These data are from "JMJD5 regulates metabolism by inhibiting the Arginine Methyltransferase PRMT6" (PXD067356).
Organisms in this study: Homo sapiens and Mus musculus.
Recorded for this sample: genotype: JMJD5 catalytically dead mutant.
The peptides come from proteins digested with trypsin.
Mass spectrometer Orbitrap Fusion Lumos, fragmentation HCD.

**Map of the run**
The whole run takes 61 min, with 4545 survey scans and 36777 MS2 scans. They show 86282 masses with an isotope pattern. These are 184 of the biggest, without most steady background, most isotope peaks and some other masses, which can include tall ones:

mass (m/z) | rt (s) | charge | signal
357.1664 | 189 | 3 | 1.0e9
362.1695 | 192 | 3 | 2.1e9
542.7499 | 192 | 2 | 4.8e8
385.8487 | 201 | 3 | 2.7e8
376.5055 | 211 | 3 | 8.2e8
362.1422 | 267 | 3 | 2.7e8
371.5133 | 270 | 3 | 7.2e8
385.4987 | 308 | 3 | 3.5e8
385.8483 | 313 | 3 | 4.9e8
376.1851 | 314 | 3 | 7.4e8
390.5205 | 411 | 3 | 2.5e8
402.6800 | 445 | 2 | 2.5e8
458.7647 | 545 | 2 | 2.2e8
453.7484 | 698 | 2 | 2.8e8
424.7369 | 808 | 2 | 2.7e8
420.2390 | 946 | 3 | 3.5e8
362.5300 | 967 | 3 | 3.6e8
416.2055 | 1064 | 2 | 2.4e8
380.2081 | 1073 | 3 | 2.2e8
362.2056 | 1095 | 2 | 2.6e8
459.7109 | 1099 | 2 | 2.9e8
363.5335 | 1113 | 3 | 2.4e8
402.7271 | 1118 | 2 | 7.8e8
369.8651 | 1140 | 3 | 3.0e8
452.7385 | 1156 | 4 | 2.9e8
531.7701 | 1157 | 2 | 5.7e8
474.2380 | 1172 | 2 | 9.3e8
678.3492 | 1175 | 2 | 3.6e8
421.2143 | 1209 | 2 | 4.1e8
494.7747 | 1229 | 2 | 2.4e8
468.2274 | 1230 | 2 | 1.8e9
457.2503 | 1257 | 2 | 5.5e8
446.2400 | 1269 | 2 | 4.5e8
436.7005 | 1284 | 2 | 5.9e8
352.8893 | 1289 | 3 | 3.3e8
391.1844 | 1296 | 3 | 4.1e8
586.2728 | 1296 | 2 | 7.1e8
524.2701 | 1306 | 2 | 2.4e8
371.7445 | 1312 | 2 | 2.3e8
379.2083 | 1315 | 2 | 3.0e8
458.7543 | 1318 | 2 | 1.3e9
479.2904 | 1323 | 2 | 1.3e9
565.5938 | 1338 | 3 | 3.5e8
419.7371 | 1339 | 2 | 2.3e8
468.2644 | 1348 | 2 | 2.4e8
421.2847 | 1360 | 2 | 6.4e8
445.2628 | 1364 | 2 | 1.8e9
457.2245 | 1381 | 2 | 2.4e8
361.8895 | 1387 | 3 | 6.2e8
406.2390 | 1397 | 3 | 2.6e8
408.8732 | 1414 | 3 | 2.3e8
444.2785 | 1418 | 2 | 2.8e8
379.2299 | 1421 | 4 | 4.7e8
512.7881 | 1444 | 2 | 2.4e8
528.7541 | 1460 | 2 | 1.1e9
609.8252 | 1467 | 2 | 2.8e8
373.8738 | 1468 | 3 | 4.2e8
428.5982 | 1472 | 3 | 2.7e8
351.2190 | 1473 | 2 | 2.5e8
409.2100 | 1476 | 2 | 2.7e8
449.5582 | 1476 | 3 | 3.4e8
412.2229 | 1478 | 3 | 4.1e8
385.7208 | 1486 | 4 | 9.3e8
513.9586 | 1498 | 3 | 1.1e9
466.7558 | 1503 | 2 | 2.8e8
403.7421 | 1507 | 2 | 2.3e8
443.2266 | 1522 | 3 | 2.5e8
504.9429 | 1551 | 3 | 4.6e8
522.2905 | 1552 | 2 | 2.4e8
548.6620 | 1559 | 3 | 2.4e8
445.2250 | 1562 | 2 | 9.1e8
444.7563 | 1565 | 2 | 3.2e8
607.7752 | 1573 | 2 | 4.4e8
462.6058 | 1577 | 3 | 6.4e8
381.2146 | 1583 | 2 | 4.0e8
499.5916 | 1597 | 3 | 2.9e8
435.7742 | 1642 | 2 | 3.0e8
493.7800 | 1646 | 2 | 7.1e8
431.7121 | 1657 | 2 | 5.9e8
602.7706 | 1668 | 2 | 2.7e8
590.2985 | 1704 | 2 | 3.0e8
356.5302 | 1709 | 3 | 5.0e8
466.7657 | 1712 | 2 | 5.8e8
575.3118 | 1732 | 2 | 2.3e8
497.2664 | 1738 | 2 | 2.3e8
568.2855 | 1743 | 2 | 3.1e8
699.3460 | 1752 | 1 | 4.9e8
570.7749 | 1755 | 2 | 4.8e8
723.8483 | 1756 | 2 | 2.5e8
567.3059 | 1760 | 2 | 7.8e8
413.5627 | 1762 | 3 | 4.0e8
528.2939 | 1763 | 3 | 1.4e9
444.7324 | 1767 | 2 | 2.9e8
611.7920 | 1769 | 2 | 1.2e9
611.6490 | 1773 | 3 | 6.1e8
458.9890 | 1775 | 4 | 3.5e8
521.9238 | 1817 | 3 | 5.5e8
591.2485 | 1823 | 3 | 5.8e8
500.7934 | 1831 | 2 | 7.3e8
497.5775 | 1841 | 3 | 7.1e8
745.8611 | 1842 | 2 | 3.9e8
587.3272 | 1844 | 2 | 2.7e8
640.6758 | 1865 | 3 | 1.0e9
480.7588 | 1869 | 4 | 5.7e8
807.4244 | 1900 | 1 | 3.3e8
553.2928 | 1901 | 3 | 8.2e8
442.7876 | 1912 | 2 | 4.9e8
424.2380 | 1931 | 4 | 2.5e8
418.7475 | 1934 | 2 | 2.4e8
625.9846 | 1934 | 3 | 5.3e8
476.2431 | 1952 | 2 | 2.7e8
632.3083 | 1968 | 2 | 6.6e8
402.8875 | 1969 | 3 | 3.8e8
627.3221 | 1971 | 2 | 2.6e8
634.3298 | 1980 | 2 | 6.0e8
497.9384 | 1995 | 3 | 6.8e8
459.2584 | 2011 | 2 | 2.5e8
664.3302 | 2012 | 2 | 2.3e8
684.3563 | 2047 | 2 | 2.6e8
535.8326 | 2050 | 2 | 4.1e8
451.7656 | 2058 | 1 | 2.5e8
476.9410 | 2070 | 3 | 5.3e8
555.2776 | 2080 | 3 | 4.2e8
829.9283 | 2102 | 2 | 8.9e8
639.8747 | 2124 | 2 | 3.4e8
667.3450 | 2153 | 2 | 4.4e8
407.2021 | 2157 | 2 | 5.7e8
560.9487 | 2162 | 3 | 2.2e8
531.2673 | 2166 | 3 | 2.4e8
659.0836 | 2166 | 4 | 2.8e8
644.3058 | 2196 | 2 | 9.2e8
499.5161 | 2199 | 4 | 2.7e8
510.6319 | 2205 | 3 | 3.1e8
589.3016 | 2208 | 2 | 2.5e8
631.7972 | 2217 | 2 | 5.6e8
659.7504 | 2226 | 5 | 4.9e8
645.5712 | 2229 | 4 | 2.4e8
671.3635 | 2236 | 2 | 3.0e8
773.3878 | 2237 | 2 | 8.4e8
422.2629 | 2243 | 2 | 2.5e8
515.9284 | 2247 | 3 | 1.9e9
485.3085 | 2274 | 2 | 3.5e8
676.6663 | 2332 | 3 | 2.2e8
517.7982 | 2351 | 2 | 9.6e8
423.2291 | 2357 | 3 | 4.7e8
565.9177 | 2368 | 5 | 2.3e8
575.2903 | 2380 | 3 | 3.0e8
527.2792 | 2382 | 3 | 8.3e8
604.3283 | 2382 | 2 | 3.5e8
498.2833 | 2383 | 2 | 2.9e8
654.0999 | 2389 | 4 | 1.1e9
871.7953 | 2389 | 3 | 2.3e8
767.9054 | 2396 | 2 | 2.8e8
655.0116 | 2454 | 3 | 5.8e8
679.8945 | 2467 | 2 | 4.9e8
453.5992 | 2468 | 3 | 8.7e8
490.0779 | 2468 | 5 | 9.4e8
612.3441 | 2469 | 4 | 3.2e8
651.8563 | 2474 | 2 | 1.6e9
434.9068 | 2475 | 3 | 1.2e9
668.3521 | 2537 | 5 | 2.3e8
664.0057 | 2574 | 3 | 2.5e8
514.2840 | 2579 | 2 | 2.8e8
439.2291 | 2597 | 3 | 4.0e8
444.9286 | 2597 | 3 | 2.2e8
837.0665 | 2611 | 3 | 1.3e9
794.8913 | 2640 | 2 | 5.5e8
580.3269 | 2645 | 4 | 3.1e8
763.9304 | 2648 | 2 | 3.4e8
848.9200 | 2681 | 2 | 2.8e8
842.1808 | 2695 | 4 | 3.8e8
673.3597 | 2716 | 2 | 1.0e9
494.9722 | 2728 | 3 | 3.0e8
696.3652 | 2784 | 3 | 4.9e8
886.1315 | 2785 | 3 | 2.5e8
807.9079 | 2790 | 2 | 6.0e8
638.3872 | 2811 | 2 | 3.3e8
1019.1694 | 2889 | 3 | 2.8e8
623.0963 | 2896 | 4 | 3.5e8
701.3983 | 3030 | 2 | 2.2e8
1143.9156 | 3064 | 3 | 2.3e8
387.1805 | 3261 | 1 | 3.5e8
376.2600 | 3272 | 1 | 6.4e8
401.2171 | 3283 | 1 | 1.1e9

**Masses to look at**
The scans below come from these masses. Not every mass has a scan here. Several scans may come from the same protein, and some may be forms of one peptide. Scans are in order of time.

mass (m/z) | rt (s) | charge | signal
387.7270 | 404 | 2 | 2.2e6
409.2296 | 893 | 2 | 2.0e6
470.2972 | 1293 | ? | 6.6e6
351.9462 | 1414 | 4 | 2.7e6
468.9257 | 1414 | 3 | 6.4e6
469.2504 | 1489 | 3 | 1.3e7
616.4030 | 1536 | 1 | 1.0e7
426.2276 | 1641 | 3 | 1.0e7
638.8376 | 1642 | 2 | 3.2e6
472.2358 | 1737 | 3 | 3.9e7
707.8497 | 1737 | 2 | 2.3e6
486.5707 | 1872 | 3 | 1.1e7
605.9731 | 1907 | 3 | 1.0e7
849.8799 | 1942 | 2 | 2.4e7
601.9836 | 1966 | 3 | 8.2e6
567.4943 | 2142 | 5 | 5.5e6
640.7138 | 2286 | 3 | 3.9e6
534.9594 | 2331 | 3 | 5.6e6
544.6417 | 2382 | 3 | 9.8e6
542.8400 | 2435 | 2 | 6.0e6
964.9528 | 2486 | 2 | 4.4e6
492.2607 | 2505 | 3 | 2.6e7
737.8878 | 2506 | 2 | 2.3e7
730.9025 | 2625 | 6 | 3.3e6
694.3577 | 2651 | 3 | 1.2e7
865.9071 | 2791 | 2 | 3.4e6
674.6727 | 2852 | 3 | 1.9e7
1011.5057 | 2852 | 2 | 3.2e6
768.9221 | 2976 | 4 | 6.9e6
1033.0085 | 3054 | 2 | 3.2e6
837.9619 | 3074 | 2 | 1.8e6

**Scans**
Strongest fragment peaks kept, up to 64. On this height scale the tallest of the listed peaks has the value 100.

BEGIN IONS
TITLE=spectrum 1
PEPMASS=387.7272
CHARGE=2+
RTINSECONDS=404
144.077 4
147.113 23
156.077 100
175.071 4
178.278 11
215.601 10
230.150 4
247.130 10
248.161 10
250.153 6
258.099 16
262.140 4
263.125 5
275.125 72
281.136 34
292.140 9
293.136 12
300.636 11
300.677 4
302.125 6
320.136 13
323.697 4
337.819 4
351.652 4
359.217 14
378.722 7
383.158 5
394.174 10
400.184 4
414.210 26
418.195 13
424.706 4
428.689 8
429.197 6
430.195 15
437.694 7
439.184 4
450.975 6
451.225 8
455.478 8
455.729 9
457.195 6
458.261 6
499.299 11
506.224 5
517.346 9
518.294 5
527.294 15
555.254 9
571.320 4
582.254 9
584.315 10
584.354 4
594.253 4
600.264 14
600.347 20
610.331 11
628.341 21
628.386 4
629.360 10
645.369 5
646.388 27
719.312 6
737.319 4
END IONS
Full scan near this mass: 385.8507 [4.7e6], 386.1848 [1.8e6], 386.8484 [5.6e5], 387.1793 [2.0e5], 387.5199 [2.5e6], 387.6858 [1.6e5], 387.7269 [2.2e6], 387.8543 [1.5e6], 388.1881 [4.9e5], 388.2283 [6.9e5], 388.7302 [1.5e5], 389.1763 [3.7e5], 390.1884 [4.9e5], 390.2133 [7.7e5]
Assignment: GAERLTK
Estimated confidence: very high, 99%
What each peak is:
  147.11 y1
  230.15 y2-H2O
  248.16 y2
  323.70 y5++
  359.22 y6++
  378.72 parent-H2O++
  414.21 b4
  499.30 a5
  517.35 y4
  527.29 b5
  600.35 a6
  610.33 b6-H2O
  628.34 b6
  629.36 y5-NH3
  646.39 y5

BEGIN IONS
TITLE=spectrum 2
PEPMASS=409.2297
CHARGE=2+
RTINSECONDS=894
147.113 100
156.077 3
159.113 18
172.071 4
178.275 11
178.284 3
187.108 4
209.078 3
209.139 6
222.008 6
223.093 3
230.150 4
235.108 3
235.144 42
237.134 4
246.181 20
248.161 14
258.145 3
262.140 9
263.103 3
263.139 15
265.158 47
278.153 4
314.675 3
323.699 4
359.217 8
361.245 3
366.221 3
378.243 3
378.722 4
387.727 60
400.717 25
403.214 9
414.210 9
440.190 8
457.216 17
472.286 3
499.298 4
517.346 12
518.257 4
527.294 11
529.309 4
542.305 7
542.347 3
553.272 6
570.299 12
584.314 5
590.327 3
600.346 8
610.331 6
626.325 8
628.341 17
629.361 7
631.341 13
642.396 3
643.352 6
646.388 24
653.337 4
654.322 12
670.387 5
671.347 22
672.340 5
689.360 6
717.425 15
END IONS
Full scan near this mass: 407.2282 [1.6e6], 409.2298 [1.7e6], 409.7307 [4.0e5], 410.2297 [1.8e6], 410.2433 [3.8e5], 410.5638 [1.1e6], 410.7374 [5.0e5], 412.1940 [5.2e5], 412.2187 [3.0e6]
Relative to scan 1, the neutral mass is about 43.00 Da heavier. Shared peaks include that scan's y1, y2, y4, y5, y5++ and y6++. Shifted by that mass: scan 1's b4 to 457.22, b5 to 570.30, b6 to 671.35.
Assignment: [+43.0058]-GAERLTK
Estimated confidence: high, 90%
What each peak is:
  147.11 y1
  172.07 b2
  230.15 y2-H2O
  248.16 y2
  323.70 y5++
  359.22 y6++
  361.25 y3
  400.72 parent-NH3++
  440.19 b4-NH3
  457.22 b4
  517.35 y4
  542.31 a5
  553.27 b5-NH3
  570.30 b5
  629.36 y5-NH3
  643.35 a6
  646.39 y5
  653.34 b6-H2O
  654.32 b6-NH3
  671.35 b6
  717.43 y6

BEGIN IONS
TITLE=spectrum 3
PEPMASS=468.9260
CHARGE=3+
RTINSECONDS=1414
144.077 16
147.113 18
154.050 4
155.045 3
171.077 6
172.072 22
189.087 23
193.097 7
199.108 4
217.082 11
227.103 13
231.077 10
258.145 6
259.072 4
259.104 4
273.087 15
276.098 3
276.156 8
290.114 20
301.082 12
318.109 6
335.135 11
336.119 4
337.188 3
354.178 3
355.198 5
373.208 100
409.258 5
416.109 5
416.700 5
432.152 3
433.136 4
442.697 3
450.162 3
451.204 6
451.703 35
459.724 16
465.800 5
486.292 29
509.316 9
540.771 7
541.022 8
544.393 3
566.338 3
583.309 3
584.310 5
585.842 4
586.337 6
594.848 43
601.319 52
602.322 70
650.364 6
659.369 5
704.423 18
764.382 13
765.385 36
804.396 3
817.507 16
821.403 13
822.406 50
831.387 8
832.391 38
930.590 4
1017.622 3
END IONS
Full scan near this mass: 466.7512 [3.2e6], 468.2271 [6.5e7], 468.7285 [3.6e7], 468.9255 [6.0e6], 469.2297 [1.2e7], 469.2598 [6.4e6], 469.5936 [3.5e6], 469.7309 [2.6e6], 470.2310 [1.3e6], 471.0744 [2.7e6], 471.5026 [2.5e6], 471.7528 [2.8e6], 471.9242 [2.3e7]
Assignment: SEGNSLIC[+57.0215]LRKK
Estimated confidence: very high, 99%
What each peak is:
  147.11 y1
  189.09 a2
  217.08 b2
  259.10 int GNS
  409.26 y6++
  465.80 y7++
  509.32 y8++
  544.39 y4
  566.34 y9++
  585.84 y10-H2O++
  586.34 y10-NH3++
  594.85 y10++
  650.36 y11-H2O++
  659.37 y11++
  704.42 y5
  817.51 y6
  930.59 y7
  1017.62 y8
Looks chimeric with: NGYDLPEK (2+, m/z 468.23): b2 172.07, y2 276.16, b3 335.14, y3 373.21, b4 450.16, y4 486.29, y5 601.32, y6 764.38, y7 821.40

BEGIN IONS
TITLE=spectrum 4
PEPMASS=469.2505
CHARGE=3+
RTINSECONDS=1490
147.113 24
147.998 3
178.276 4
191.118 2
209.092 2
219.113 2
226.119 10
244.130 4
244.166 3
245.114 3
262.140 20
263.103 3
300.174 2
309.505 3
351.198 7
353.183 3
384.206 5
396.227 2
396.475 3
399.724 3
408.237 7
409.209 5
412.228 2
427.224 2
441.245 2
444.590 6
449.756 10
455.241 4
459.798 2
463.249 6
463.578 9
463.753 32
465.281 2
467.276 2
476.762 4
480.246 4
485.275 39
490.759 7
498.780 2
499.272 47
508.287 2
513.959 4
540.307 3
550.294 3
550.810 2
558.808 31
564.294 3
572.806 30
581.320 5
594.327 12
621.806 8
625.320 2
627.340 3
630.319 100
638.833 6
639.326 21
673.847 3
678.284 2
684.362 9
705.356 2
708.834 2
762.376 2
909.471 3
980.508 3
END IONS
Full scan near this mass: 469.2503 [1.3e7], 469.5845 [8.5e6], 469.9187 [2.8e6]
Assignment: RMRLSGPQAFDK
Estimated confidence: very high, 99%
What each peak is:
  147.11 y1
  191.12 int AF-CO
  219.11 int AF
  226.12 int PQ
  244.13 y2-H2O
  245.11 y2-NH3
  262.14 y2
  263.10 int FD
  351.20 b6++
  353.18 y6++
  399.72 b7++
  409.21 y3
  427.22 b3-NH3
  455.24 b8-NH3++
  463.25 parent-H2O+++
  463.58 parent-NH3+++
  463.75 b8++
  480.25 y4
  490.76 b9-NH3++
  499.27 b9++
  540.31 b4-NH3
  564.29 b10-NH3++
  572.81 b10++
  621.81 b11-NH3++
  625.32 y11++
  627.34 b5-NH3
  630.32 b11++
  684.36 b6-NH3
  705.36 y6
  762.38 y7
  909.47 b8-NH3
  980.51 b9-NH3

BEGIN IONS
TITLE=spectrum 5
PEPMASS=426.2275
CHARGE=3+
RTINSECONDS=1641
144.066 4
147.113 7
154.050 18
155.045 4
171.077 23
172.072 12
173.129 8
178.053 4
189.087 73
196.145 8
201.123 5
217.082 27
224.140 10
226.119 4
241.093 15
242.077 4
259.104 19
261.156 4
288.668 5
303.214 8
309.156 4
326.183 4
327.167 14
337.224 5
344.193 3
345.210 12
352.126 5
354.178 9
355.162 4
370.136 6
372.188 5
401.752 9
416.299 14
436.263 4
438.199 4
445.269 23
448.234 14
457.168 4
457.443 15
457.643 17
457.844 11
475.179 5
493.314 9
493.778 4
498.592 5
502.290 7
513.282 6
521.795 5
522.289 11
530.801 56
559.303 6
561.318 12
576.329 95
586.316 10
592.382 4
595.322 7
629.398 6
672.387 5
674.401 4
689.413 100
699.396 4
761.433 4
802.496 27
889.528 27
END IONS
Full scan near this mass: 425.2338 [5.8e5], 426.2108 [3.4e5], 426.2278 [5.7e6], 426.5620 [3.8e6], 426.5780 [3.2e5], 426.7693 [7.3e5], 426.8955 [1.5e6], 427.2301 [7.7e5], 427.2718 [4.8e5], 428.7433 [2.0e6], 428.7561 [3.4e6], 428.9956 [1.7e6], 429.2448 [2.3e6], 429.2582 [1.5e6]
Relative to scan 3, this peptide measures about 128.10 Da lighter. The peaks in common include scan 3's b2 and y1. Shifted by that mass, divided by the ion's charge: scan 3's y4 to 416.30 (y3 here), y5 to 576.33 (y4 here), y6 to 689.41 (y5 here), y6++ to 345.21 (y5++ here), y7 to 802.50 (y6 here).
Assignment: SEGNSLIC[+57.0215]LRK
Estimated confidence: very high, 99%
What each peak is:
  147.11 y1
  172.07 int GN
  173.13 int SL-CO
  189.09 a2
  201.12 int SL
  217.08 b2
  241.09 int GNS-H2O
  259.10 int GNS
  288.67 y4++
  303.21 y2
  345.21 y5++
  370.14 b4-H2O
  372.19 int GNSL
  401.75 y6++
  416.30 y3
  436.26 y7-H2O++
  445.27 y7++
  457.17 b5-H2O
  475.18 b5
  493.78 y8-NH3++
  502.29 y8++
  521.80 y9-H2O++
  522.29 y9-NH3++
  530.80 y9++
  559.30 y4-NH3
  576.33 y4
  586.32 y10-H2O++
  595.32 y10++
  672.39 y5-NH3
  689.41 y5
  802.50 y6
  889.53 y7

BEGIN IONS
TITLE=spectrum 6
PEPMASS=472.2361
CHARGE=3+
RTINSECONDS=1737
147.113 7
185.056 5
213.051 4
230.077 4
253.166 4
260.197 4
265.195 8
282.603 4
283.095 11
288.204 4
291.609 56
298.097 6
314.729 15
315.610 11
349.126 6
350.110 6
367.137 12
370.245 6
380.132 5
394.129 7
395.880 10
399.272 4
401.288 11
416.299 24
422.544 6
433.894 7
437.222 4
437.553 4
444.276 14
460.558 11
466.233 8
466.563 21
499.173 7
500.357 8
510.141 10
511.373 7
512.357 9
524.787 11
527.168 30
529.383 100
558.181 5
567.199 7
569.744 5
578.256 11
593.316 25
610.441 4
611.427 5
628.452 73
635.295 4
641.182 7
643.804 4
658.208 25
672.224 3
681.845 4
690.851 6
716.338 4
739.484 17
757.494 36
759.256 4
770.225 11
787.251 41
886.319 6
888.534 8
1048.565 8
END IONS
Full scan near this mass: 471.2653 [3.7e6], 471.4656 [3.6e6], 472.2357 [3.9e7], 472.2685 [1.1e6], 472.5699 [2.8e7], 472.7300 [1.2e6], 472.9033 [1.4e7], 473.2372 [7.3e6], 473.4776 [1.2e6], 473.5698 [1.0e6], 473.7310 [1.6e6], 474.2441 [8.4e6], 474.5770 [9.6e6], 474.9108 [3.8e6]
Assignment: DNHC[+57.0215]MEVIRLK
Estimated confidence: very high, 99%
What each peak is:
  147.11 y1
  213.05 b2-NH3
  230.08 b2
  260.20 y2
  265.20 y4++
  298.10 int HC[+57.0215]
  314.73 y5++
  349.13 b3-H2O
  350.11 b3-NH3
  367.14 b3
  370.25 y6-H2O++
  394.13 b6++
  395.88 y9+++
  399.27 y3-NH3
  416.30 y3
  433.89 y10+++
  466.23 parent-H2O+++
  466.56 parent-NH3+++
  499.17 a4
  510.14 b4-NH3
  511.37 y4-H2O
  512.36 y4-NH3
  524.79 y8++
  527.17 b4
  529.38 y4
  558.18 int HC[+57.0215]ME
  569.74 b9-NH3++
  578.26 b9++
  593.32 y9++
  611.43 y5-NH3
  628.45 y5
  641.18 b5-NH3
  658.21 b5
  739.48 y6-H2O
  757.49 y6
  759.26 a6
  770.23 b6-NH3
  787.25 b6
  886.32 b7
  888.53 y7
  1048.57 y8

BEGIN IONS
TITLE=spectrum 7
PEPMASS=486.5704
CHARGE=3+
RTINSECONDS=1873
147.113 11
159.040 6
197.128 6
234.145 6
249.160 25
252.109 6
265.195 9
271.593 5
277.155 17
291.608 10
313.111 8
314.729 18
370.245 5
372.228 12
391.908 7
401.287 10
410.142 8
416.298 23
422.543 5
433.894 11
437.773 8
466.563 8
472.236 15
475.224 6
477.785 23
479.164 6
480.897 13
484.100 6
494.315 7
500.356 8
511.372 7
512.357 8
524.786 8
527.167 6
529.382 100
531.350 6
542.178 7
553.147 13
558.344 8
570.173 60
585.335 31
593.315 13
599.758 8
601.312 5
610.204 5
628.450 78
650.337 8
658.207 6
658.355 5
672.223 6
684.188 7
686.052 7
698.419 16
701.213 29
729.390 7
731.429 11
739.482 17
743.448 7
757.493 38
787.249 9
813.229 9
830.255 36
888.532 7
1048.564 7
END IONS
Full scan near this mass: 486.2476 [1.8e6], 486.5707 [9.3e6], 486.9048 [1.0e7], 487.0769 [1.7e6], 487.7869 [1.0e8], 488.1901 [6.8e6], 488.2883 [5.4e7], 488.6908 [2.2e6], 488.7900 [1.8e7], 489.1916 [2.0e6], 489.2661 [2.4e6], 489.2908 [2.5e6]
Against scan 6, this peptide measures about 43.00 Da heavier. Recurring here: that scan's y5, y5++, y6, y7, y8, y8++, y9++ and y10+++. Shifted by that mass, divided by the ion's charge: scan 6's b3 to 410.14, b4 to 570.17, b5 to 701.21, b6 to 830.26, b9++ to 599.76.
Assignment: [+43.0058]-DNHC[+57.0215]MEVIRLK
Estimated confidence: high, 90%
What each peak is:
  147.11 y1
  159.04 b1
  252.11 int NH
  265.20 y4++
  314.73 y5++
  370.25 y6-H2O++
  410.14 b3
  416.30 y3
  433.89 y10+++
  480.90 parent-NH3+++
  511.37 y4-H2O
  512.36 y4-NH3
  524.79 y8++
  529.38 y4
  542.18 a4
  553.15 b4-NH3
  570.17 b4
  593.32 y9++
  599.76 b9++
  628.45 y5
  650.34 y10++
  684.19 b5-NH3
  701.21 b5
  739.48 y6-H2O
  757.49 y6
  813.23 b6-NH3
  830.26 b6
  888.53 y7
  1048.56 y8

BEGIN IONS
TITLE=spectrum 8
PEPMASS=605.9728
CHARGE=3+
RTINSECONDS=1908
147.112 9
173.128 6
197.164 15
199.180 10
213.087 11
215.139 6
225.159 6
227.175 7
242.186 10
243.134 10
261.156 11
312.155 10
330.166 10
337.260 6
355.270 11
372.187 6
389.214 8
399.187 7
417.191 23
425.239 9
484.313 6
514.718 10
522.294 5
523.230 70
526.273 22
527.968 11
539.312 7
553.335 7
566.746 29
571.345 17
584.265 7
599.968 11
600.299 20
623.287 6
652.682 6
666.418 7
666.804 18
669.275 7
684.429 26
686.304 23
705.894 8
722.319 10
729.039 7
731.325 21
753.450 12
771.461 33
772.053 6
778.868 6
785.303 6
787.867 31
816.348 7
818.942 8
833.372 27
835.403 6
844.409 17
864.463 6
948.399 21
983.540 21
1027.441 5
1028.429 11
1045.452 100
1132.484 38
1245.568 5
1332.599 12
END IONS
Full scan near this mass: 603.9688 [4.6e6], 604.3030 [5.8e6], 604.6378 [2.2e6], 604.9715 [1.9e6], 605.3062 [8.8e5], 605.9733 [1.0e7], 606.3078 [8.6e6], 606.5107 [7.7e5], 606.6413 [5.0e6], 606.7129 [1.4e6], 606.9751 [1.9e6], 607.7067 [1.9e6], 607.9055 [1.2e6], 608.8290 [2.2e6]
Assignment: KLIESLSPDFC[+57.0215]HQNK
Estimated confidence: very high, 99%
What each peak is:
  147.11 y1
  199.18 int LI-CO
  213.09 int PD
  215.14 int IE-CO
  225.16 b2-NH3
  227.18 int LI
  242.19 b2
  243.13 int IE
  261.16 y2
  312.16 int IES-H2O
  330.17 int IES
  337.26 b3-H2O
  355.27 b3
  372.19 y3-NH3
  389.21 y3
  417.19 y6++
  484.31 b4
  514.72 y8-NH3++
  523.23 y8++
  526.27 y4
  553.34 b5-H2O
  566.75 y9++
  571.35 b5
  599.97 parent-H2O+++
  600.30 parent-NH3+++
  623.29 y10++
  666.42 b6-H2O
  666.80 y11++
  669.28 y5-NH3
  684.43 b6
  686.30 y5
  722.32 y12-H2O++
  731.33 y12++
  753.45 b7-H2O
  771.46 b7
  778.87 y13-H2O++
  785.30 int PDFC[+57.0215]HQ
  787.87 y13++
  816.35 y6-NH3
  833.37 y6
  835.40 b14++
  844.41 y14++
  948.40 y7
  983.54 b9
  1027.44 y8-H2O
  1028.43 y8-NH3
  1045.45 y8
  1132.48 y9
  1245.57 y10
  1332.60 y11

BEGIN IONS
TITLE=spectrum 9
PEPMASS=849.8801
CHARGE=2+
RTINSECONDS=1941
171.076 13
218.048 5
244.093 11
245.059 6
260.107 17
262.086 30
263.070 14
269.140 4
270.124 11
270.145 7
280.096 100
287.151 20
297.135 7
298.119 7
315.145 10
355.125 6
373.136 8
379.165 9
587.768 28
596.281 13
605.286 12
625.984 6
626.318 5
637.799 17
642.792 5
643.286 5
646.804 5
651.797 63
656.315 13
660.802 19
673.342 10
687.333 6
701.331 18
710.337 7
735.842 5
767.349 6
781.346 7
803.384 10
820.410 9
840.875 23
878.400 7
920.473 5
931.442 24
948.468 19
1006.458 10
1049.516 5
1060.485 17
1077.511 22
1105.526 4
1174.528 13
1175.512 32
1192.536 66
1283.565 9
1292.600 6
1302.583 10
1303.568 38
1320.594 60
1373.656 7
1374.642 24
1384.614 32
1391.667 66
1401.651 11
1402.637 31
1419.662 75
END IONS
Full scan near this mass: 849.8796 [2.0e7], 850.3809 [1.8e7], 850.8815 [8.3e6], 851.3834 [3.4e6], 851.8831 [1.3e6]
Assignment: QWTTRFQEDQVC[+57.0215]T
Estimated confidence: very high, 99%
What each peak is:
  244.09 int DQ
  260.11 int VC[+57.0215]
  262.09 y2-H2O
  280.10 y2
  287.15 a2
  297.14 b2-H2O
  298.12 b2-NH3
  315.15 b2
  355.13 int QED-H2O
  373.14 int QED
  379.17 y3
  587.77 b9-H2O++
  651.80 b10-H2O++
  656.32 b5-NH3
  660.80 b10++
  673.34 b5
  701.33 b11-H2O++
  710.34 b11++
  781.35 b12-H2O++
  803.38 b6-NH3
  820.41 b6
  840.88 parent-H2O++
  920.47 a7
  931.44 b7-NH3
  948.47 b7
  1049.52 a8
  1060.49 b8-NH3
  1077.51 b8
  1174.53 b9-H2O
  1175.51 b9-NH3
  1192.54 b9
  1283.57 y10
  1292.60 a10
  1302.58 b10-H2O
  1303.57 b10-NH3
  1320.59 b10
  1384.61 y11
  1391.67 a11
  1401.65 b11-H2O
  1402.64 b11-NH3
  1419.66 b11

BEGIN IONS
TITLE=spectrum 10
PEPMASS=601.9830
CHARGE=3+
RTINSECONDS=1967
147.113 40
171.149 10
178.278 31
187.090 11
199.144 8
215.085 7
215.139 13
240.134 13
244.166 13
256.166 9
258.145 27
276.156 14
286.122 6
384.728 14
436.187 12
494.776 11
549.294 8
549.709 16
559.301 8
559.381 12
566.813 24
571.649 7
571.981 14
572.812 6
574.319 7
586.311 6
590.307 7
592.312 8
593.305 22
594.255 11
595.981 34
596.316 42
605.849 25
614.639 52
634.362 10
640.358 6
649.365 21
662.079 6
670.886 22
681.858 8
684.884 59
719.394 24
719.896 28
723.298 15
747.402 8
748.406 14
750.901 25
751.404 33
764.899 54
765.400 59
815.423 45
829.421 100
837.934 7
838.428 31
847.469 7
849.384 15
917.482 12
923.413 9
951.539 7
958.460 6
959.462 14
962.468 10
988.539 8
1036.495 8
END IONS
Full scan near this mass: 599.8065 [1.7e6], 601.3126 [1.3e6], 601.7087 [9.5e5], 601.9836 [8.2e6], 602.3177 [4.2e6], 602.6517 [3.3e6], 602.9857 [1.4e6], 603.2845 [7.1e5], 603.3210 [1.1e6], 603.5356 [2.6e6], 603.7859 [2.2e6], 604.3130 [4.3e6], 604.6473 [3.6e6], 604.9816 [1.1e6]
Assignment: [+42.0106]-SGVRAVRISIESAC[+57.0215]EK
Estimated confidence: very high, 99%
What each peak is:
  147.11 y1
  258.15 a3
  276.16 y2
  384.73 b7++
  436.19 y3
  594.26 y5
  595.98 parent-H2O+++
  596.32 parent-H2O+++ isotope
  605.85 b11++
  640.36 b12-H2O++
  649.37 b12++
  681.86 y12++
  684.88 b13++
  723.30 y6
  750.90 y13-H2O++
  751.40 y13-H2O++ isotope
  764.90 b14++
  765.40 b14++ isotope
  829.42 b15++
  923.41 y8
  951.54 b9-NH3
  1036.50 y9

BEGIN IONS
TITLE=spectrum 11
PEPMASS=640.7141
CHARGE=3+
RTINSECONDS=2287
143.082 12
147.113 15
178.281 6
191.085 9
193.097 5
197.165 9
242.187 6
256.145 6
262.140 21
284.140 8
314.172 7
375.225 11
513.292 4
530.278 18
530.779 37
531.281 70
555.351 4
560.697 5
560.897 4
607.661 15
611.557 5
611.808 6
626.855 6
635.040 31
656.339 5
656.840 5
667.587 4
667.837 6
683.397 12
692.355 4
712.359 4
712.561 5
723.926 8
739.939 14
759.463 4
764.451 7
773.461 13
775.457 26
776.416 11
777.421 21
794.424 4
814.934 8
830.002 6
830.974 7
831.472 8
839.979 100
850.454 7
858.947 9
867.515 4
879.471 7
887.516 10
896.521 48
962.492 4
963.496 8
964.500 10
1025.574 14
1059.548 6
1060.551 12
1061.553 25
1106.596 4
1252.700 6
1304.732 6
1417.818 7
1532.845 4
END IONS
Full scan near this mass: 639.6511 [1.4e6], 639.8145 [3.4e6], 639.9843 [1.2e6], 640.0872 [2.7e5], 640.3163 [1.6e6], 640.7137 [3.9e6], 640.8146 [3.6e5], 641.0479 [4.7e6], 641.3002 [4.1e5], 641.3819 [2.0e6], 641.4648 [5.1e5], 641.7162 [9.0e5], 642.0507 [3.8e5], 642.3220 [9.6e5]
Assignment: KIEALLNLPRNPSVIDK
Estimated confidence: very high, 99%
What each peak is:
  147.11 y1
  242.19 b2
  262.14 y2
  314.17 int IEA
  375.23 y3
  513.29 y9++
  555.35 b5
  626.86 y11++
  635.04 parent-NH3+++
  683.40 y12++
  723.93 b13++
  739.94 y13++
  773.46 b14++
  775.46 y14++
  830.00 b15++
  830.97 y15-H2O++
  831.47 y15-NH3++
  839.98 y15++
  887.52 b16++
  896.52 y16++
  1025.57 y9
  1252.70 y11

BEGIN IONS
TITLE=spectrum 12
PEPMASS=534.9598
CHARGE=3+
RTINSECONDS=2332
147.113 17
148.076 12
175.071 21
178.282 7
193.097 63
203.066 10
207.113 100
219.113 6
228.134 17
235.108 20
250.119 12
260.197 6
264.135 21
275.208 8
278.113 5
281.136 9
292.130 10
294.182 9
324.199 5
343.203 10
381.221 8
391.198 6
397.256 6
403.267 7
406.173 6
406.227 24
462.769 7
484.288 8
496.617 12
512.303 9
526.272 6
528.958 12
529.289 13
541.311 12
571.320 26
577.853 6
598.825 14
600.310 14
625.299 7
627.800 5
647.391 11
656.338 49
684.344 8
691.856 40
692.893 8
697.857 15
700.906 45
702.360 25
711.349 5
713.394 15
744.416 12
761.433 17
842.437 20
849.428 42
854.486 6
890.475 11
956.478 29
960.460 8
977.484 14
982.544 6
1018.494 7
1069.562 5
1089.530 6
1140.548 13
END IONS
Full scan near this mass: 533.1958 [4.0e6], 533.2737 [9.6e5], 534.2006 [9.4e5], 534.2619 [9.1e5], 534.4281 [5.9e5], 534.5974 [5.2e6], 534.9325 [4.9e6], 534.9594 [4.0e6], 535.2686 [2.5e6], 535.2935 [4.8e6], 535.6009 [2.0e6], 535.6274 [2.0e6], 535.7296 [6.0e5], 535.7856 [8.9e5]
Assignment: DSGLRAIENLMQKK
Estimated confidence: very high, 99%
What each peak is:
  147.11 y1
  175.07 a2
  203.07 b2
  275.21 y2
  324.20 y5++
  381.22 y6++
  403.27 y3
  496.62 y13+++
  528.96 parent-H2O+++
  529.29 parent-NH3+++
  600.31 b6
  647.39 y5
  700.91 y12++
  713.39 b7
  744.42 y13++
  761.43 y6
  842.44 b8
  890.48 y7
  956.48 b9
  1069.56 b10
Looks chimeric with: SFINYQFMSSHIK (3+, m/z 534.60): b2 235.11, y2 260.20, y3 397.26, y4 484.29, y5 571.32, b5 625.30, y6 702.36, y7 849.43, y8 977.48, y9 1140.55

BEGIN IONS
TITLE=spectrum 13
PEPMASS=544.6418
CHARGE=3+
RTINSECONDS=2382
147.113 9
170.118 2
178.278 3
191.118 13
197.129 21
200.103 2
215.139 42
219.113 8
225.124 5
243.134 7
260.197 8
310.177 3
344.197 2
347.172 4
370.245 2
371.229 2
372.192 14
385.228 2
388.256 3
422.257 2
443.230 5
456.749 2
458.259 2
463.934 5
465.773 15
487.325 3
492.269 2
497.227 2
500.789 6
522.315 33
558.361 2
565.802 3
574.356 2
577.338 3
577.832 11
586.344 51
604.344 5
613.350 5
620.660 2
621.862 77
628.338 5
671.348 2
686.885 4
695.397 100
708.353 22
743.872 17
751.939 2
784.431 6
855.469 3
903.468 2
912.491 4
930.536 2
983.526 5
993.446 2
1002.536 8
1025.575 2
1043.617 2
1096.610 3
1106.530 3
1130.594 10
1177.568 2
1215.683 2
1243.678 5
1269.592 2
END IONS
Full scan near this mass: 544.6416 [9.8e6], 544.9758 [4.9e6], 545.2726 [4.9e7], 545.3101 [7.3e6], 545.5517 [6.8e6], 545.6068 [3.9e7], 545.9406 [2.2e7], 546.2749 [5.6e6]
Assignment: EIFAQLSREAVQIK
Estimated confidence: very high, 99%
What each peak is:
  147.11 y1
  191.12 int FA-CO
  200.10 int AQ
  215.14 a2
  219.11 int FA
  225.12 b2-H2O
  243.13 b2
  260.20 y2
  347.17 int FAQ
  370.25 y3-H2O
  371.23 y3-NH3
  372.19 b3-H2O
  388.26 y3
  422.26 y7++
  443.23 b4-H2O
  463.93 y12+++
  465.77 y8++
  487.33 y4
  522.32 y9++
  558.36 y5
  577.34 y10-H2O++
  577.83 y10-NH3++
  586.34 y10++
  613.35 y11-NH3++
  621.86 y11++
  686.89 y12-NH3++
  695.40 y12++
  751.94 y13++
  930.54 y8
  1043.62 y9

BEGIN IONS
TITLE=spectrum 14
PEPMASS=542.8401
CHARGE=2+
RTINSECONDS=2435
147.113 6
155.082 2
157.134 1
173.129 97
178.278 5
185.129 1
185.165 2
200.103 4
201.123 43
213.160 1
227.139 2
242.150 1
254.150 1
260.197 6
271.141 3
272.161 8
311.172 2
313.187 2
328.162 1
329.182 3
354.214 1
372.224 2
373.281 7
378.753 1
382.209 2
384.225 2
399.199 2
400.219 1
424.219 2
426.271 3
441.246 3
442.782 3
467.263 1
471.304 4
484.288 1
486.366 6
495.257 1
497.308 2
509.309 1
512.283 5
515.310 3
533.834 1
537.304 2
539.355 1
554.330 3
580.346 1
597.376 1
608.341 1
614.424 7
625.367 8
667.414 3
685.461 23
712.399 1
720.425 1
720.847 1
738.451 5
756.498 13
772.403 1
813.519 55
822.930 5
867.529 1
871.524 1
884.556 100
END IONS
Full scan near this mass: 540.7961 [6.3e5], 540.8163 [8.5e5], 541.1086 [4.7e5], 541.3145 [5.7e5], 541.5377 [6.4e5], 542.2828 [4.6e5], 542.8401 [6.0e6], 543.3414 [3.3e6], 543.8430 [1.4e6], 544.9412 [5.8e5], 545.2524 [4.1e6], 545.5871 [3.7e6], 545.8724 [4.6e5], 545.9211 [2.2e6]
Assignment: SLAGAAQILLK
Estimated confidence: very high, 99%
What each peak is:
  147.11 y1
  157.13 int LA-CO
  173.13 a2
  185.13 int LA
  200.10 int AQ
  201.12 b2
  242.15 int QI
  254.15 b3-H2O
  260.20 y2
  271.14 int AAQ
  272.16 b3
  311.17 b4-H2O
  313.19 int AQI
  328.16 int GAAQ
  329.18 b4
  372.22 a5
  373.28 y3
  378.75 y7++
  382.21 b5-H2O
  384.23 int AAQI
  400.22 b5
  426.27 int AQIL
  442.78 y9++
  486.37 y4
  533.83 parent-H2O++
  614.42 y5
  685.46 y6
  712.40 b8
  756.50 y7
  813.52 y8
  867.53 y9-NH3
  884.56 y9

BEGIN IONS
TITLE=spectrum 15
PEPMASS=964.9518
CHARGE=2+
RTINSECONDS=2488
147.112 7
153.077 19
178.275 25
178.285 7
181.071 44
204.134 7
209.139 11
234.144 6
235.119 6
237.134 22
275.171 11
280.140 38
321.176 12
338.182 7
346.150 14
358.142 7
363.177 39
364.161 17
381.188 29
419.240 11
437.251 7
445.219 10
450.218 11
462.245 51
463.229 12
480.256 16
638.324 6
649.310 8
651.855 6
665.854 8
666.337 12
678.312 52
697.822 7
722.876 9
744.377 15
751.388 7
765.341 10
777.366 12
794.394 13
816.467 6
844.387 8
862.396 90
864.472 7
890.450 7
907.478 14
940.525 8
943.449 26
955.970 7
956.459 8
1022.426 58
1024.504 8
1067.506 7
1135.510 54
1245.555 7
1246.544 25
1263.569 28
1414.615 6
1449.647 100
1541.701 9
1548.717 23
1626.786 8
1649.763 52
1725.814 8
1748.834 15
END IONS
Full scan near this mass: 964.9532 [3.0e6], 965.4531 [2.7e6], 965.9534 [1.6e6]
Assignment: [+43.0058]-HVTVWQLC[+57.0215]PSPMESSK
Estimated confidence: high, 90%
What each peak is:
  147.11 y1
  153.08 a1
  181.07 b1
  234.14 y2
  280.14 b2
  321.18 y3
  358.14 int PME
  363.18 b3-H2O
  381.19 b3
  450.22 y4
  462.25 b4-H2O
  480.26 b4
  666.34 b5
  678.31 y6
  765.34 y7
  777.37 b6-NH3
  794.39 b6
  844.39 y8-H2O
  862.40 y8
  890.45 b7-NH3
  907.48 b7
  1022.43 y9
  1067.51 b8
  1135.51 y10
  1245.56 y11-H2O
  1246.54 y11-NH3
  1263.57 y11
  1449.65 y12
  1548.72 y13
  1649.76 y14
  1748.83 y15

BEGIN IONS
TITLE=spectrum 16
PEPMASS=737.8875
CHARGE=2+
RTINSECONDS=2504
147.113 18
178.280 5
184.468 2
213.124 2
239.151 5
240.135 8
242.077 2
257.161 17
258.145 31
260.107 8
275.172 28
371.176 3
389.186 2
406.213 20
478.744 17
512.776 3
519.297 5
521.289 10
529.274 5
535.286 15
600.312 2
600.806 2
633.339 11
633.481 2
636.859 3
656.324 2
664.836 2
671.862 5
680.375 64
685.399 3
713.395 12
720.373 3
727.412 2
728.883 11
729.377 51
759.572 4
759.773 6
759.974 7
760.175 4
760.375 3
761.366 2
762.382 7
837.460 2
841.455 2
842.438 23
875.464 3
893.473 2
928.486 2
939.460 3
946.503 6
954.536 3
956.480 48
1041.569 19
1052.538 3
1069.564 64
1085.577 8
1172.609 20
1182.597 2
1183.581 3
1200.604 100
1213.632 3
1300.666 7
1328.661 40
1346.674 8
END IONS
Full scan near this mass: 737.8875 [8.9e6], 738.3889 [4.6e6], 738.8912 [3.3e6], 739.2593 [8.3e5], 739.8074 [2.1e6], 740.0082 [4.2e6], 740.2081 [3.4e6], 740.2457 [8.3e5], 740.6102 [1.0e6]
Compared with scan 12, this peptide measures about 128.10 Da lighter. Shared peaks include that scan's b6, b7, b8, b9, b10 and y1. Shifted by that mass, divided by the ion's charge: scan 12's y3 to 275.17 (y2 here), y5 to 519.30 (y4 here), y6 to 633.34 (y5 here), y7 to 762.38 (y6 here), y12++ to 636.86 (y11++ here).
Assignment: DSGLRAIENLMQK
Estimated confidence: very high, 99%
What each peak is:
  147.11 y1
  242.08 b3-H2O
  257.16 y2-H2O
  258.15 y2-NH3
  260.11 int MQ
  275.17 y2
  389.19 y3-NH3
  406.21 y3
  478.74 b9++
  519.30 y4
  529.27 b5
  535.29 b10++
  600.31 b6
  600.81 b11++
  633.34 y5
  636.86 y11++
  656.32 b12-NH3++
  664.84 b12++
  671.86 y12-NH3++
  680.38 y12++
  685.40 a7
  713.40 b7
  728.88 parent-H2O++
  729.38 parent-NH3++
  762.38 y6
  842.44 b8
  875.46 y7
  928.49 y8-H2O
  939.46 b9-NH3
  946.50 y8
  956.48 b9
  1041.57 a10
  1052.54 b10-NH3
  1069.56 b10
  1085.58 y9-NH3
  1172.61 a11
  1182.60 b11-H2O
  1183.58 b11-NH3
  1200.60 b11
  1300.67 a12
  1328.66 b12

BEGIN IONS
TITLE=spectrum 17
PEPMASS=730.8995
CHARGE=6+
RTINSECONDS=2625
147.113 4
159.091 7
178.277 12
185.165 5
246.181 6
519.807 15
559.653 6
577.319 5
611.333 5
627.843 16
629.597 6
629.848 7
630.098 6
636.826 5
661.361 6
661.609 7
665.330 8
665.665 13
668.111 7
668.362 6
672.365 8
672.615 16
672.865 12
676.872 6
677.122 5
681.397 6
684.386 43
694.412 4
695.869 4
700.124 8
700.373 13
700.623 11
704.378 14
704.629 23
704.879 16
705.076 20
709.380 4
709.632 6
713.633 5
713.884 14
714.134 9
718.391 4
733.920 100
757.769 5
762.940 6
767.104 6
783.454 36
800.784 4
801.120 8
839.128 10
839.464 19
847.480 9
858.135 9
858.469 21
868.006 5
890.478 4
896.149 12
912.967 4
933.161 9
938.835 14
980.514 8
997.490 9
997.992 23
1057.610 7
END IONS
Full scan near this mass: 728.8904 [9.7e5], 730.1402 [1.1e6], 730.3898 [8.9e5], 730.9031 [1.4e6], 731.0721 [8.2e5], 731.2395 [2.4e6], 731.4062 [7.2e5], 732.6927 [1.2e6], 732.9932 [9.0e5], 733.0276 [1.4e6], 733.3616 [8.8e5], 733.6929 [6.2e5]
Assignment: LLRTGLNALHQAVHPIHGLAWTDGN[+0.9840]QVVLTDLRLHSGEVK
Estimated confidence: moderate, 75%
Other contenders: LLRTGLNALHQAVHPIHGLAWTDGNQ[+0.9840]VVLTDLRLHSGEVK (very low, 10%)
What each peak is (best match):
  147.11 y1
  159.09 imm. W
  246.18 y2
  519.81 y9++
  577.32 y10++
  627.84 y11++
  681.40 b19+++
  684.39 y12++
  694.41 b13++
  705.08 b20+++
  733.92 y13++
  762.94 b14++
  767.10 b21+++
  783.45 y14++
  800.78 b22+++
  801.12 b22+++ isotope
  839.13 b23+++
  839.46 b23+++ isotope
  847.48 y15++
  858.14 b24+++
  858.47 b24+++ isotope
  868.01 b16++

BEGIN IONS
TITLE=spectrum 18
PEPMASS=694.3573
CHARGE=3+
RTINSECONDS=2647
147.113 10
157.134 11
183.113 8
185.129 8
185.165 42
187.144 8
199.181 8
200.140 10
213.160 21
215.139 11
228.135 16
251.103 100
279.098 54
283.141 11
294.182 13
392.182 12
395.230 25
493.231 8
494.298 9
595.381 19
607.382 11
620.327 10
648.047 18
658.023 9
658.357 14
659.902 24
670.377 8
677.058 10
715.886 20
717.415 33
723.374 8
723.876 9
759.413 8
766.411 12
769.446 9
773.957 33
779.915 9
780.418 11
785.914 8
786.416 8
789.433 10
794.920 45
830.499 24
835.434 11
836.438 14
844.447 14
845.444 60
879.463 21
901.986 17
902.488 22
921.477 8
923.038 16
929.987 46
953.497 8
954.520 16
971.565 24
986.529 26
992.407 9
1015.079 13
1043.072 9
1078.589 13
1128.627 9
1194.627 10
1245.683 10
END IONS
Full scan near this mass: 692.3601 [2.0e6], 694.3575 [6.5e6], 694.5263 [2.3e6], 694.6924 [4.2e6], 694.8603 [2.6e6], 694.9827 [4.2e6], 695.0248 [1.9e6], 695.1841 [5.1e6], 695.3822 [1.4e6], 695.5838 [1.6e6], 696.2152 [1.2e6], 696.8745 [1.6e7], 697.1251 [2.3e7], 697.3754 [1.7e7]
Assignment: DYLTGTGQDSSHLVLVTFK
Estimated confidence: very high, 99%
What each peak is:
  147.11 y1
  251.10 a2
  279.10 b2
  294.18 y2
  392.18 b3
  395.23 y3
  493.23 b4
  494.30 y4
  607.38 y5
  715.89 y13++
  766.41 y14++
  785.91 y15-H2O++
  786.42 y15-NH3++
  794.92 y15++
  836.44 y16-H2O++
  845.44 y16++
  901.99 y17++
  902.49 y17++ isotope
  1245.68 y11

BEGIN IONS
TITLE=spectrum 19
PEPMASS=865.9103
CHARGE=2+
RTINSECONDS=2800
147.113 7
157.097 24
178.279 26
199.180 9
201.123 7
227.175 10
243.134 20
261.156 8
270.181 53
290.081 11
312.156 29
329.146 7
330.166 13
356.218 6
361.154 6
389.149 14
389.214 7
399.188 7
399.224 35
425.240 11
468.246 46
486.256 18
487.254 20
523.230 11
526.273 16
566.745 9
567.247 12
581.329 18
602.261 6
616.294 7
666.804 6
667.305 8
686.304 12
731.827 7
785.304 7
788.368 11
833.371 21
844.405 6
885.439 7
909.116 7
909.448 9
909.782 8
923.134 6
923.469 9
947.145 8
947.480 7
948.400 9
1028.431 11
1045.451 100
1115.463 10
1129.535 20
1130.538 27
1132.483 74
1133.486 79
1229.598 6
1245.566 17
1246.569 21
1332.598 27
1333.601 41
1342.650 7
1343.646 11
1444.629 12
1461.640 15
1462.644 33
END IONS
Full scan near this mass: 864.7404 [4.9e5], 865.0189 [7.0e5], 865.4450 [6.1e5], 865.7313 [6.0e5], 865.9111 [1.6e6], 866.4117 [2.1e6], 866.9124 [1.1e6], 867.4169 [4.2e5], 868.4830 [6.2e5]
Compared with scan 8, the neutral mass is about 85.09 Da lighter. The peaks in common include that scan's y7, y8, y8++, y9, y9++, y10, y11 and y11++. Shifted by that mass: scan 8's b2 to 157.10 (b1 here), b3 to 270.18 (b2 here), b4 to 399.22 (b3 here), b5 to 486.26 (b4 here).
Assignment: [+43.0058]-LIESLSPDFC[+57.0215]HQNK
Estimated confidence: high, 90%
What each peak is:
  147.11 y1
  157.10 b1
  201.12 int SL
  243.13 int IE
  261.16 y2
  270.18 b2
  312.16 int IES-H2O
  330.17 int IES
  389.21 y3
  399.22 b3
  468.25 b4-H2O
  486.26 b4
  523.23 y8++
  526.27 y4
  566.75 y9++
  567.25 y9++ isotope
  581.33 b5-H2O
  666.80 y11++
  667.31 y11++ isotope
  686.30 y5
  785.30 int PDFC[+57.0215]HQ
  833.37 y6
  948.40 y7
  1028.43 y8-NH3
  1045.45 y8
  1115.46 y9-NH3
  1132.48 y9
  1133.49 y9 isotope
  1245.57 y10
  1246.57 y10 isotope
  1332.60 y11
  1333.60 y11 isotope
  1461.64 y12

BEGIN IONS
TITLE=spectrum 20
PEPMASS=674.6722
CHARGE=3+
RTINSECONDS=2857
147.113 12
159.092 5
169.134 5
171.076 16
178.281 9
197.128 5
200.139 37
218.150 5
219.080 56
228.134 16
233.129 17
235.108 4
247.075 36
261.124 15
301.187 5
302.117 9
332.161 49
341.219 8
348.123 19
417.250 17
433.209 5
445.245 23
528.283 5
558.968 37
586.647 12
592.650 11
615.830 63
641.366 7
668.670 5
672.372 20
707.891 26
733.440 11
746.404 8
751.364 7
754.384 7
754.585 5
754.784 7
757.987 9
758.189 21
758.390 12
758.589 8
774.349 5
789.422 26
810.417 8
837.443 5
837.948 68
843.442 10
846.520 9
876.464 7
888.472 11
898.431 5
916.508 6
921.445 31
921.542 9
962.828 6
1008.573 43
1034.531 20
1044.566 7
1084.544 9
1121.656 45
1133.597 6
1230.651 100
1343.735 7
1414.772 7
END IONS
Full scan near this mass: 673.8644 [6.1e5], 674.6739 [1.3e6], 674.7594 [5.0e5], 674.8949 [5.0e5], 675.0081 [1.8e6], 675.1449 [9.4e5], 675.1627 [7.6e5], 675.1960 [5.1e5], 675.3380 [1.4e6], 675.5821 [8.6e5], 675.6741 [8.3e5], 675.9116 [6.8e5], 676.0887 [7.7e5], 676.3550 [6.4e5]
Assignment: DMTPYALPVIGEVRSMDK
Estimated confidence: very high, 99%
What each peak is:
  147.11 y1
  169.13 int PV-CO
  197.13 int PV
  219.08 a2
  233.13 int PY-CO
  235.11 int YA
  247.08 b2
  261.12 int PY
  332.16 int PYA
  348.12 b3
  433.21 int TPYA
  445.25 int PYAL
  558.97 y15+++
  592.65 y16+++
  615.83 y11++
  641.37 int PYALPV
  668.67 parent-H2O+++
  672.37 y12++
  707.89 y13++
  774.35 b7-H2O
  789.42 y14++
  837.95 y15++
  888.47 y16++
  921.45 y8
  1034.53 y9
  1133.60 y10
  1230.65 y11
  1343.74 y12
  1414.77 y13

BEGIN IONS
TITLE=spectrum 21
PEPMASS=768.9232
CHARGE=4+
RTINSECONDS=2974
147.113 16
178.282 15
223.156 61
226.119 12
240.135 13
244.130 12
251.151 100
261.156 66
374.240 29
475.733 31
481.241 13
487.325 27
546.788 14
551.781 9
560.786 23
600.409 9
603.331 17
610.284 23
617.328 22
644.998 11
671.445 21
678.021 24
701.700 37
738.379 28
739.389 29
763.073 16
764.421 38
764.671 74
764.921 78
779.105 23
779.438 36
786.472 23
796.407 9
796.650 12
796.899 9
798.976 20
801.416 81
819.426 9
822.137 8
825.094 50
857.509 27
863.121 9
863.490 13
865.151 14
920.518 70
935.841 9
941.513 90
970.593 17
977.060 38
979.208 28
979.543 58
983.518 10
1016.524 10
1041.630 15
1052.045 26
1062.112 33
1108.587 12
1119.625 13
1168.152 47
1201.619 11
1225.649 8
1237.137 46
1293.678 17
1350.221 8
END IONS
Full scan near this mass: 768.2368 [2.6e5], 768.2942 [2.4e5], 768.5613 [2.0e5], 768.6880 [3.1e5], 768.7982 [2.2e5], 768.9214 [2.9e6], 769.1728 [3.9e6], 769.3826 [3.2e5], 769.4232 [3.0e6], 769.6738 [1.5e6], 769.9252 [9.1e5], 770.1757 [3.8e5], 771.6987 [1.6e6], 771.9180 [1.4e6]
Assignment: HLTEEKPDGLINEATRQVALADAILINK
Estimated confidence: very high, 99%
What each peak is:
  147.11 y1
  223.16 a2
  244.13 y2-NH3
  251.15 b2
  261.16 y2
  374.24 y3
  475.73 b8++
  481.24 b4
  487.33 y4
  551.78 b10-H2O++
  560.79 b10++
  600.41 y5
  610.28 b5
  617.33 b11++
  645.00 b17+++
  671.45 y6
  678.02 b18+++
  701.70 b19+++
  738.38 b6
  739.39 b20+++
  763.07 b21+++
  764.42 parent-H2O++++
  764.67 parent-NH3++++
  764.92 parent-NH3++++ isotope
  779.11 y22+++
  779.44 y22+++ isotope
  786.47 y7
  798.98 y15++
  801.42 b22+++
  825.09 b23+++
  857.51 y8
  863.49 y16++
  920.52 y17++
  941.51 y26+++
  970.59 y9
  977.06 y18++
  979.21 y27+++
  979.54 y27+++ isotope
  1016.52 b18++
  1041.63 y10
  1052.05 b19++
  1062.11 y20++
  1108.59 b20++
  1119.63 y21++
  1168.15 y22++
  1201.62 b22++
  1237.14 b23++
  1293.68 b24++
  1350.22 b25++

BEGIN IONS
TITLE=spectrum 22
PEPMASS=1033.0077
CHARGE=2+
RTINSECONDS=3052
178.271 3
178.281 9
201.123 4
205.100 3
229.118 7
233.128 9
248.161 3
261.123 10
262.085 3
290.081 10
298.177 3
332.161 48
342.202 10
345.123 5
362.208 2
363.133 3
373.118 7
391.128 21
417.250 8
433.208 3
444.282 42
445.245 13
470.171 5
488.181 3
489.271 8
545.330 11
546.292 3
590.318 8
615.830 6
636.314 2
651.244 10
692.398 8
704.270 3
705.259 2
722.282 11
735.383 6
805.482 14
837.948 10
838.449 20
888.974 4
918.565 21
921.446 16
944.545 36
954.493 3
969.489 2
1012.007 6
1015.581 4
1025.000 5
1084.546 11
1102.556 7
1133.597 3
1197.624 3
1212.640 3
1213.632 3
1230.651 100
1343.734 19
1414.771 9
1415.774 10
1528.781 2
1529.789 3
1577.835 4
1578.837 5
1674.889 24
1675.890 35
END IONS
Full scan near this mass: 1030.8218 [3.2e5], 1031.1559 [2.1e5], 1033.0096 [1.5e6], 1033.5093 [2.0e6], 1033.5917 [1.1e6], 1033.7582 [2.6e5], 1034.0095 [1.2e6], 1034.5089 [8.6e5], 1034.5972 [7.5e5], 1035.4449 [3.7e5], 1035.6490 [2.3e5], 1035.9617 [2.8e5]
Relative to scan 20, the neutral mass is about 43.01 Da heavier. Recurring here: scan 20's y8, y10, y11, y11++, y12, y13 and y15++. Shifted by that mass: that scan's b2 to 290.08, b3 to 391.13.
Assignment: [+43.0058]-DMTPYALPVIGEVRSMDK
Estimated confidence: moderate, 75%
What each peak is:
  201.12 int EV-CO
  229.12 int EV
  233.13 int PY-CO
  261.12 int PY
  262.09 a2
  290.08 b2
  332.16 int PYA
  363.13 a3
  373.12 b3-H2O
  391.13 b3
  433.21 int TPYA
  445.25 int PYAL
  470.17 b4-H2O
  488.18 b4
  615.83 y11++
  636.31 y5
  651.24 b5
  704.27 b6-H2O
  722.28 b6
  735.38 y6
  837.95 y15++
  838.45 y15++ isotope
  921.45 y8
  1133.60 y10
  1212.64 y11-H2O
  1213.63 y11-NH3
  1230.65 y11
  1343.73 y12
  1414.77 y13
  1415.77 y13 isotope
  1577.84 y14
  1578.84 y14 isotope
  1674.89 y15
  1675.89 y15 isotope

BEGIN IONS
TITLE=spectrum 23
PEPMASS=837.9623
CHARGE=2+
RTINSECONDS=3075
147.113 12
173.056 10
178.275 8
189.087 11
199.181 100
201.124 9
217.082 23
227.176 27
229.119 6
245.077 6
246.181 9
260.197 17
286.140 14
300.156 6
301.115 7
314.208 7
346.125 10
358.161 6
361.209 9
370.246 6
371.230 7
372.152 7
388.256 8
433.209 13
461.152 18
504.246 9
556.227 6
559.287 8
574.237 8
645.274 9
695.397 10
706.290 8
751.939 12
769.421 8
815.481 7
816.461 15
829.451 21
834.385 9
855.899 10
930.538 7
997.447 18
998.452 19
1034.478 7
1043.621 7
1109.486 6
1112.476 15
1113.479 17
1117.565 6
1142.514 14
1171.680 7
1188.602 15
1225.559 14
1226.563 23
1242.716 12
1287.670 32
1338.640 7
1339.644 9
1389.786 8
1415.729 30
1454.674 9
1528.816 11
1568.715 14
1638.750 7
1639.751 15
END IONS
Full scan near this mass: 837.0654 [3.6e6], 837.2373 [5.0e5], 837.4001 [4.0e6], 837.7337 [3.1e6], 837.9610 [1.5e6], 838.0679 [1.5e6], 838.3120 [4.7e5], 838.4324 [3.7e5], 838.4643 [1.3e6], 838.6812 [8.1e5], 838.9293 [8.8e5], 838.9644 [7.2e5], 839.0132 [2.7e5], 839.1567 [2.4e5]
Relative to scan 13, this peptide measures about 43.01 Da heavier. The peaks in common include that scan's y1, y2, y3, y8, y9, y12++ and y13++. Moved by the same mass: scan 13's b2 to 286.14.
Assignment: [+43.0058]-EIFAQLSREAVQIK
Estimated confidence: high, 90%
What each peak is:
  147.11 y1
  173.06 b1
  260.20 y2
  286.14 b2
  300.16 int EAV
  370.25 y3-H2O
  371.23 y3-NH3
  388.26 y3
  433.21 b3
  504.25 b4
  559.29 b9++
  695.40 y12++
  751.94 y13++
  829.45 parent-NH3++
  930.54 y8
  1043.62 y9
  1117.57 b9
  1171.68 y10
  1188.60 b10
  1242.72 y11
  1287.67 b11
  1389.79 y12
  1415.73 b12
  1528.82 b13

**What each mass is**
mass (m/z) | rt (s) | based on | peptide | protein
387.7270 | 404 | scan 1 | GAERLTK | MED17
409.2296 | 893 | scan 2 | [+43.0058]-GAERLTK | MED17
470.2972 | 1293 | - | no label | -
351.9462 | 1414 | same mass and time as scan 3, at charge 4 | SEGNSLIC[+57.0215]LRKK | WDCP
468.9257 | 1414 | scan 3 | SEGNSLIC[+57.0215]LRKK | WDCP
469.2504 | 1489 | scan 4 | RMRLSGPQAFDK | MED17
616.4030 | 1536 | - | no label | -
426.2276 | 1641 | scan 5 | SEGNSLIC[+57.0215]LRK | WDCP
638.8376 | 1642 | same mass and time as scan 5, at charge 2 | SEGNSLIC[+57.0215]LRK | WDCP
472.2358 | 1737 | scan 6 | DNHC[+57.0215]MEVIRLK | ZNG1A (or a close relative)
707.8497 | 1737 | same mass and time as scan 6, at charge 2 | DNHC[+57.0215]MEVIRLK | ZNG1A (or a close relative)
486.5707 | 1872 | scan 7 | [+43.0058]-DNHC[+57.0215]MEVIRLK | ZNG1A (or a close relative)
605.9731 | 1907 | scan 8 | KLIESLSPDFC[+57.0215]HQNK | WDCP
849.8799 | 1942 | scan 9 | QWTTRFQEDQVC[+57.0215]T | ZNG1A
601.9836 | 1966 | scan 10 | [+42.0106]-SGVRAVRISIESAC[+57.0215]EK | MED17
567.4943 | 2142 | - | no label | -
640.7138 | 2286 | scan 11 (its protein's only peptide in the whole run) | KIEALLNLPRNPSVIDK | TIMMDC1 (rests on one peptide)
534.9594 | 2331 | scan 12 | DSGLRAIENLMQKK | ZNG1A (or a close relative)
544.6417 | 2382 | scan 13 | EIFAQLSREAVQIK | MED17
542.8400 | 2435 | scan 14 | SLAGAAQILLK | MED17
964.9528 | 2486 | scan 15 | [+43.0058]-HVTVWQLC[+57.0215]PSPMESSK | WDCP
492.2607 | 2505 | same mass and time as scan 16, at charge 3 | DSGLRAIENLMQK | ZNG1A (or a close relative)
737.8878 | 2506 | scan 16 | DSGLRAIENLMQK | ZNG1A (or a close relative)
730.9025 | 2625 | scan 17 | LLRTGLNALHQAVHPIHGLAWTDGN[+0.9840]QVVLTDLRLHSGEVK (uncertain) | WDCP
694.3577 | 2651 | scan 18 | DYLTGTGQDSSHLVLVTFK | WDCP
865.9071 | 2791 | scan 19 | [+43.0058]-LIESLSPDFC[+57.0215]HQNK | WDCP
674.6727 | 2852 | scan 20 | DMTPYALPVIGEVRSMDK | WDCP
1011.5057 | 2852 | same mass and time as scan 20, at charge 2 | DMTPYALPVIGEVRSMDK | WDCP
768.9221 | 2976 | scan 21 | HLTEEKPDGLINEATRQVALADAILINK | ZNG1A
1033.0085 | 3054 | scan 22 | [+43.0058]-DMTPYALPVIGEVRSMDK (uncertain) | WDCP, if the peptide is right
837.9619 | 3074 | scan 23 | [+43.0058]-EIFAQLSREAVQIK | MED17

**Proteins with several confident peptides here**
- Scans 1, 2, 4, 10, 13, 14 and 23: 5 peptides of Mediator of RNA polymerase II transcription subunit 17 (MED17, Q9NVC6). These scans cover residues 2-17, 152-169, 306-319 and 404-415 of its 651 residues.
- Scans 3, 5, 8, 15, 17, 18, 19 and 20: 8 peptides of WD repeat and coiled-coil-containing protein (WDCP, Q9H6R7). These scans cover residues 8-47, 84-99, 245-262, 295-325 and 462-476 of its 721 residues. Scan 22 may belong here too.
- Scans 6, 7, 9, 12, 16 and 21: 5 peptides of Zinc-regulated GTPase metalloprotein activator 1A (ZNG1A, Q9BRT8). These scans cover residues 114-127, 177-204, 307-317 and 383-395 of its 395 residues. 3 of the peptides could also come from a close relative.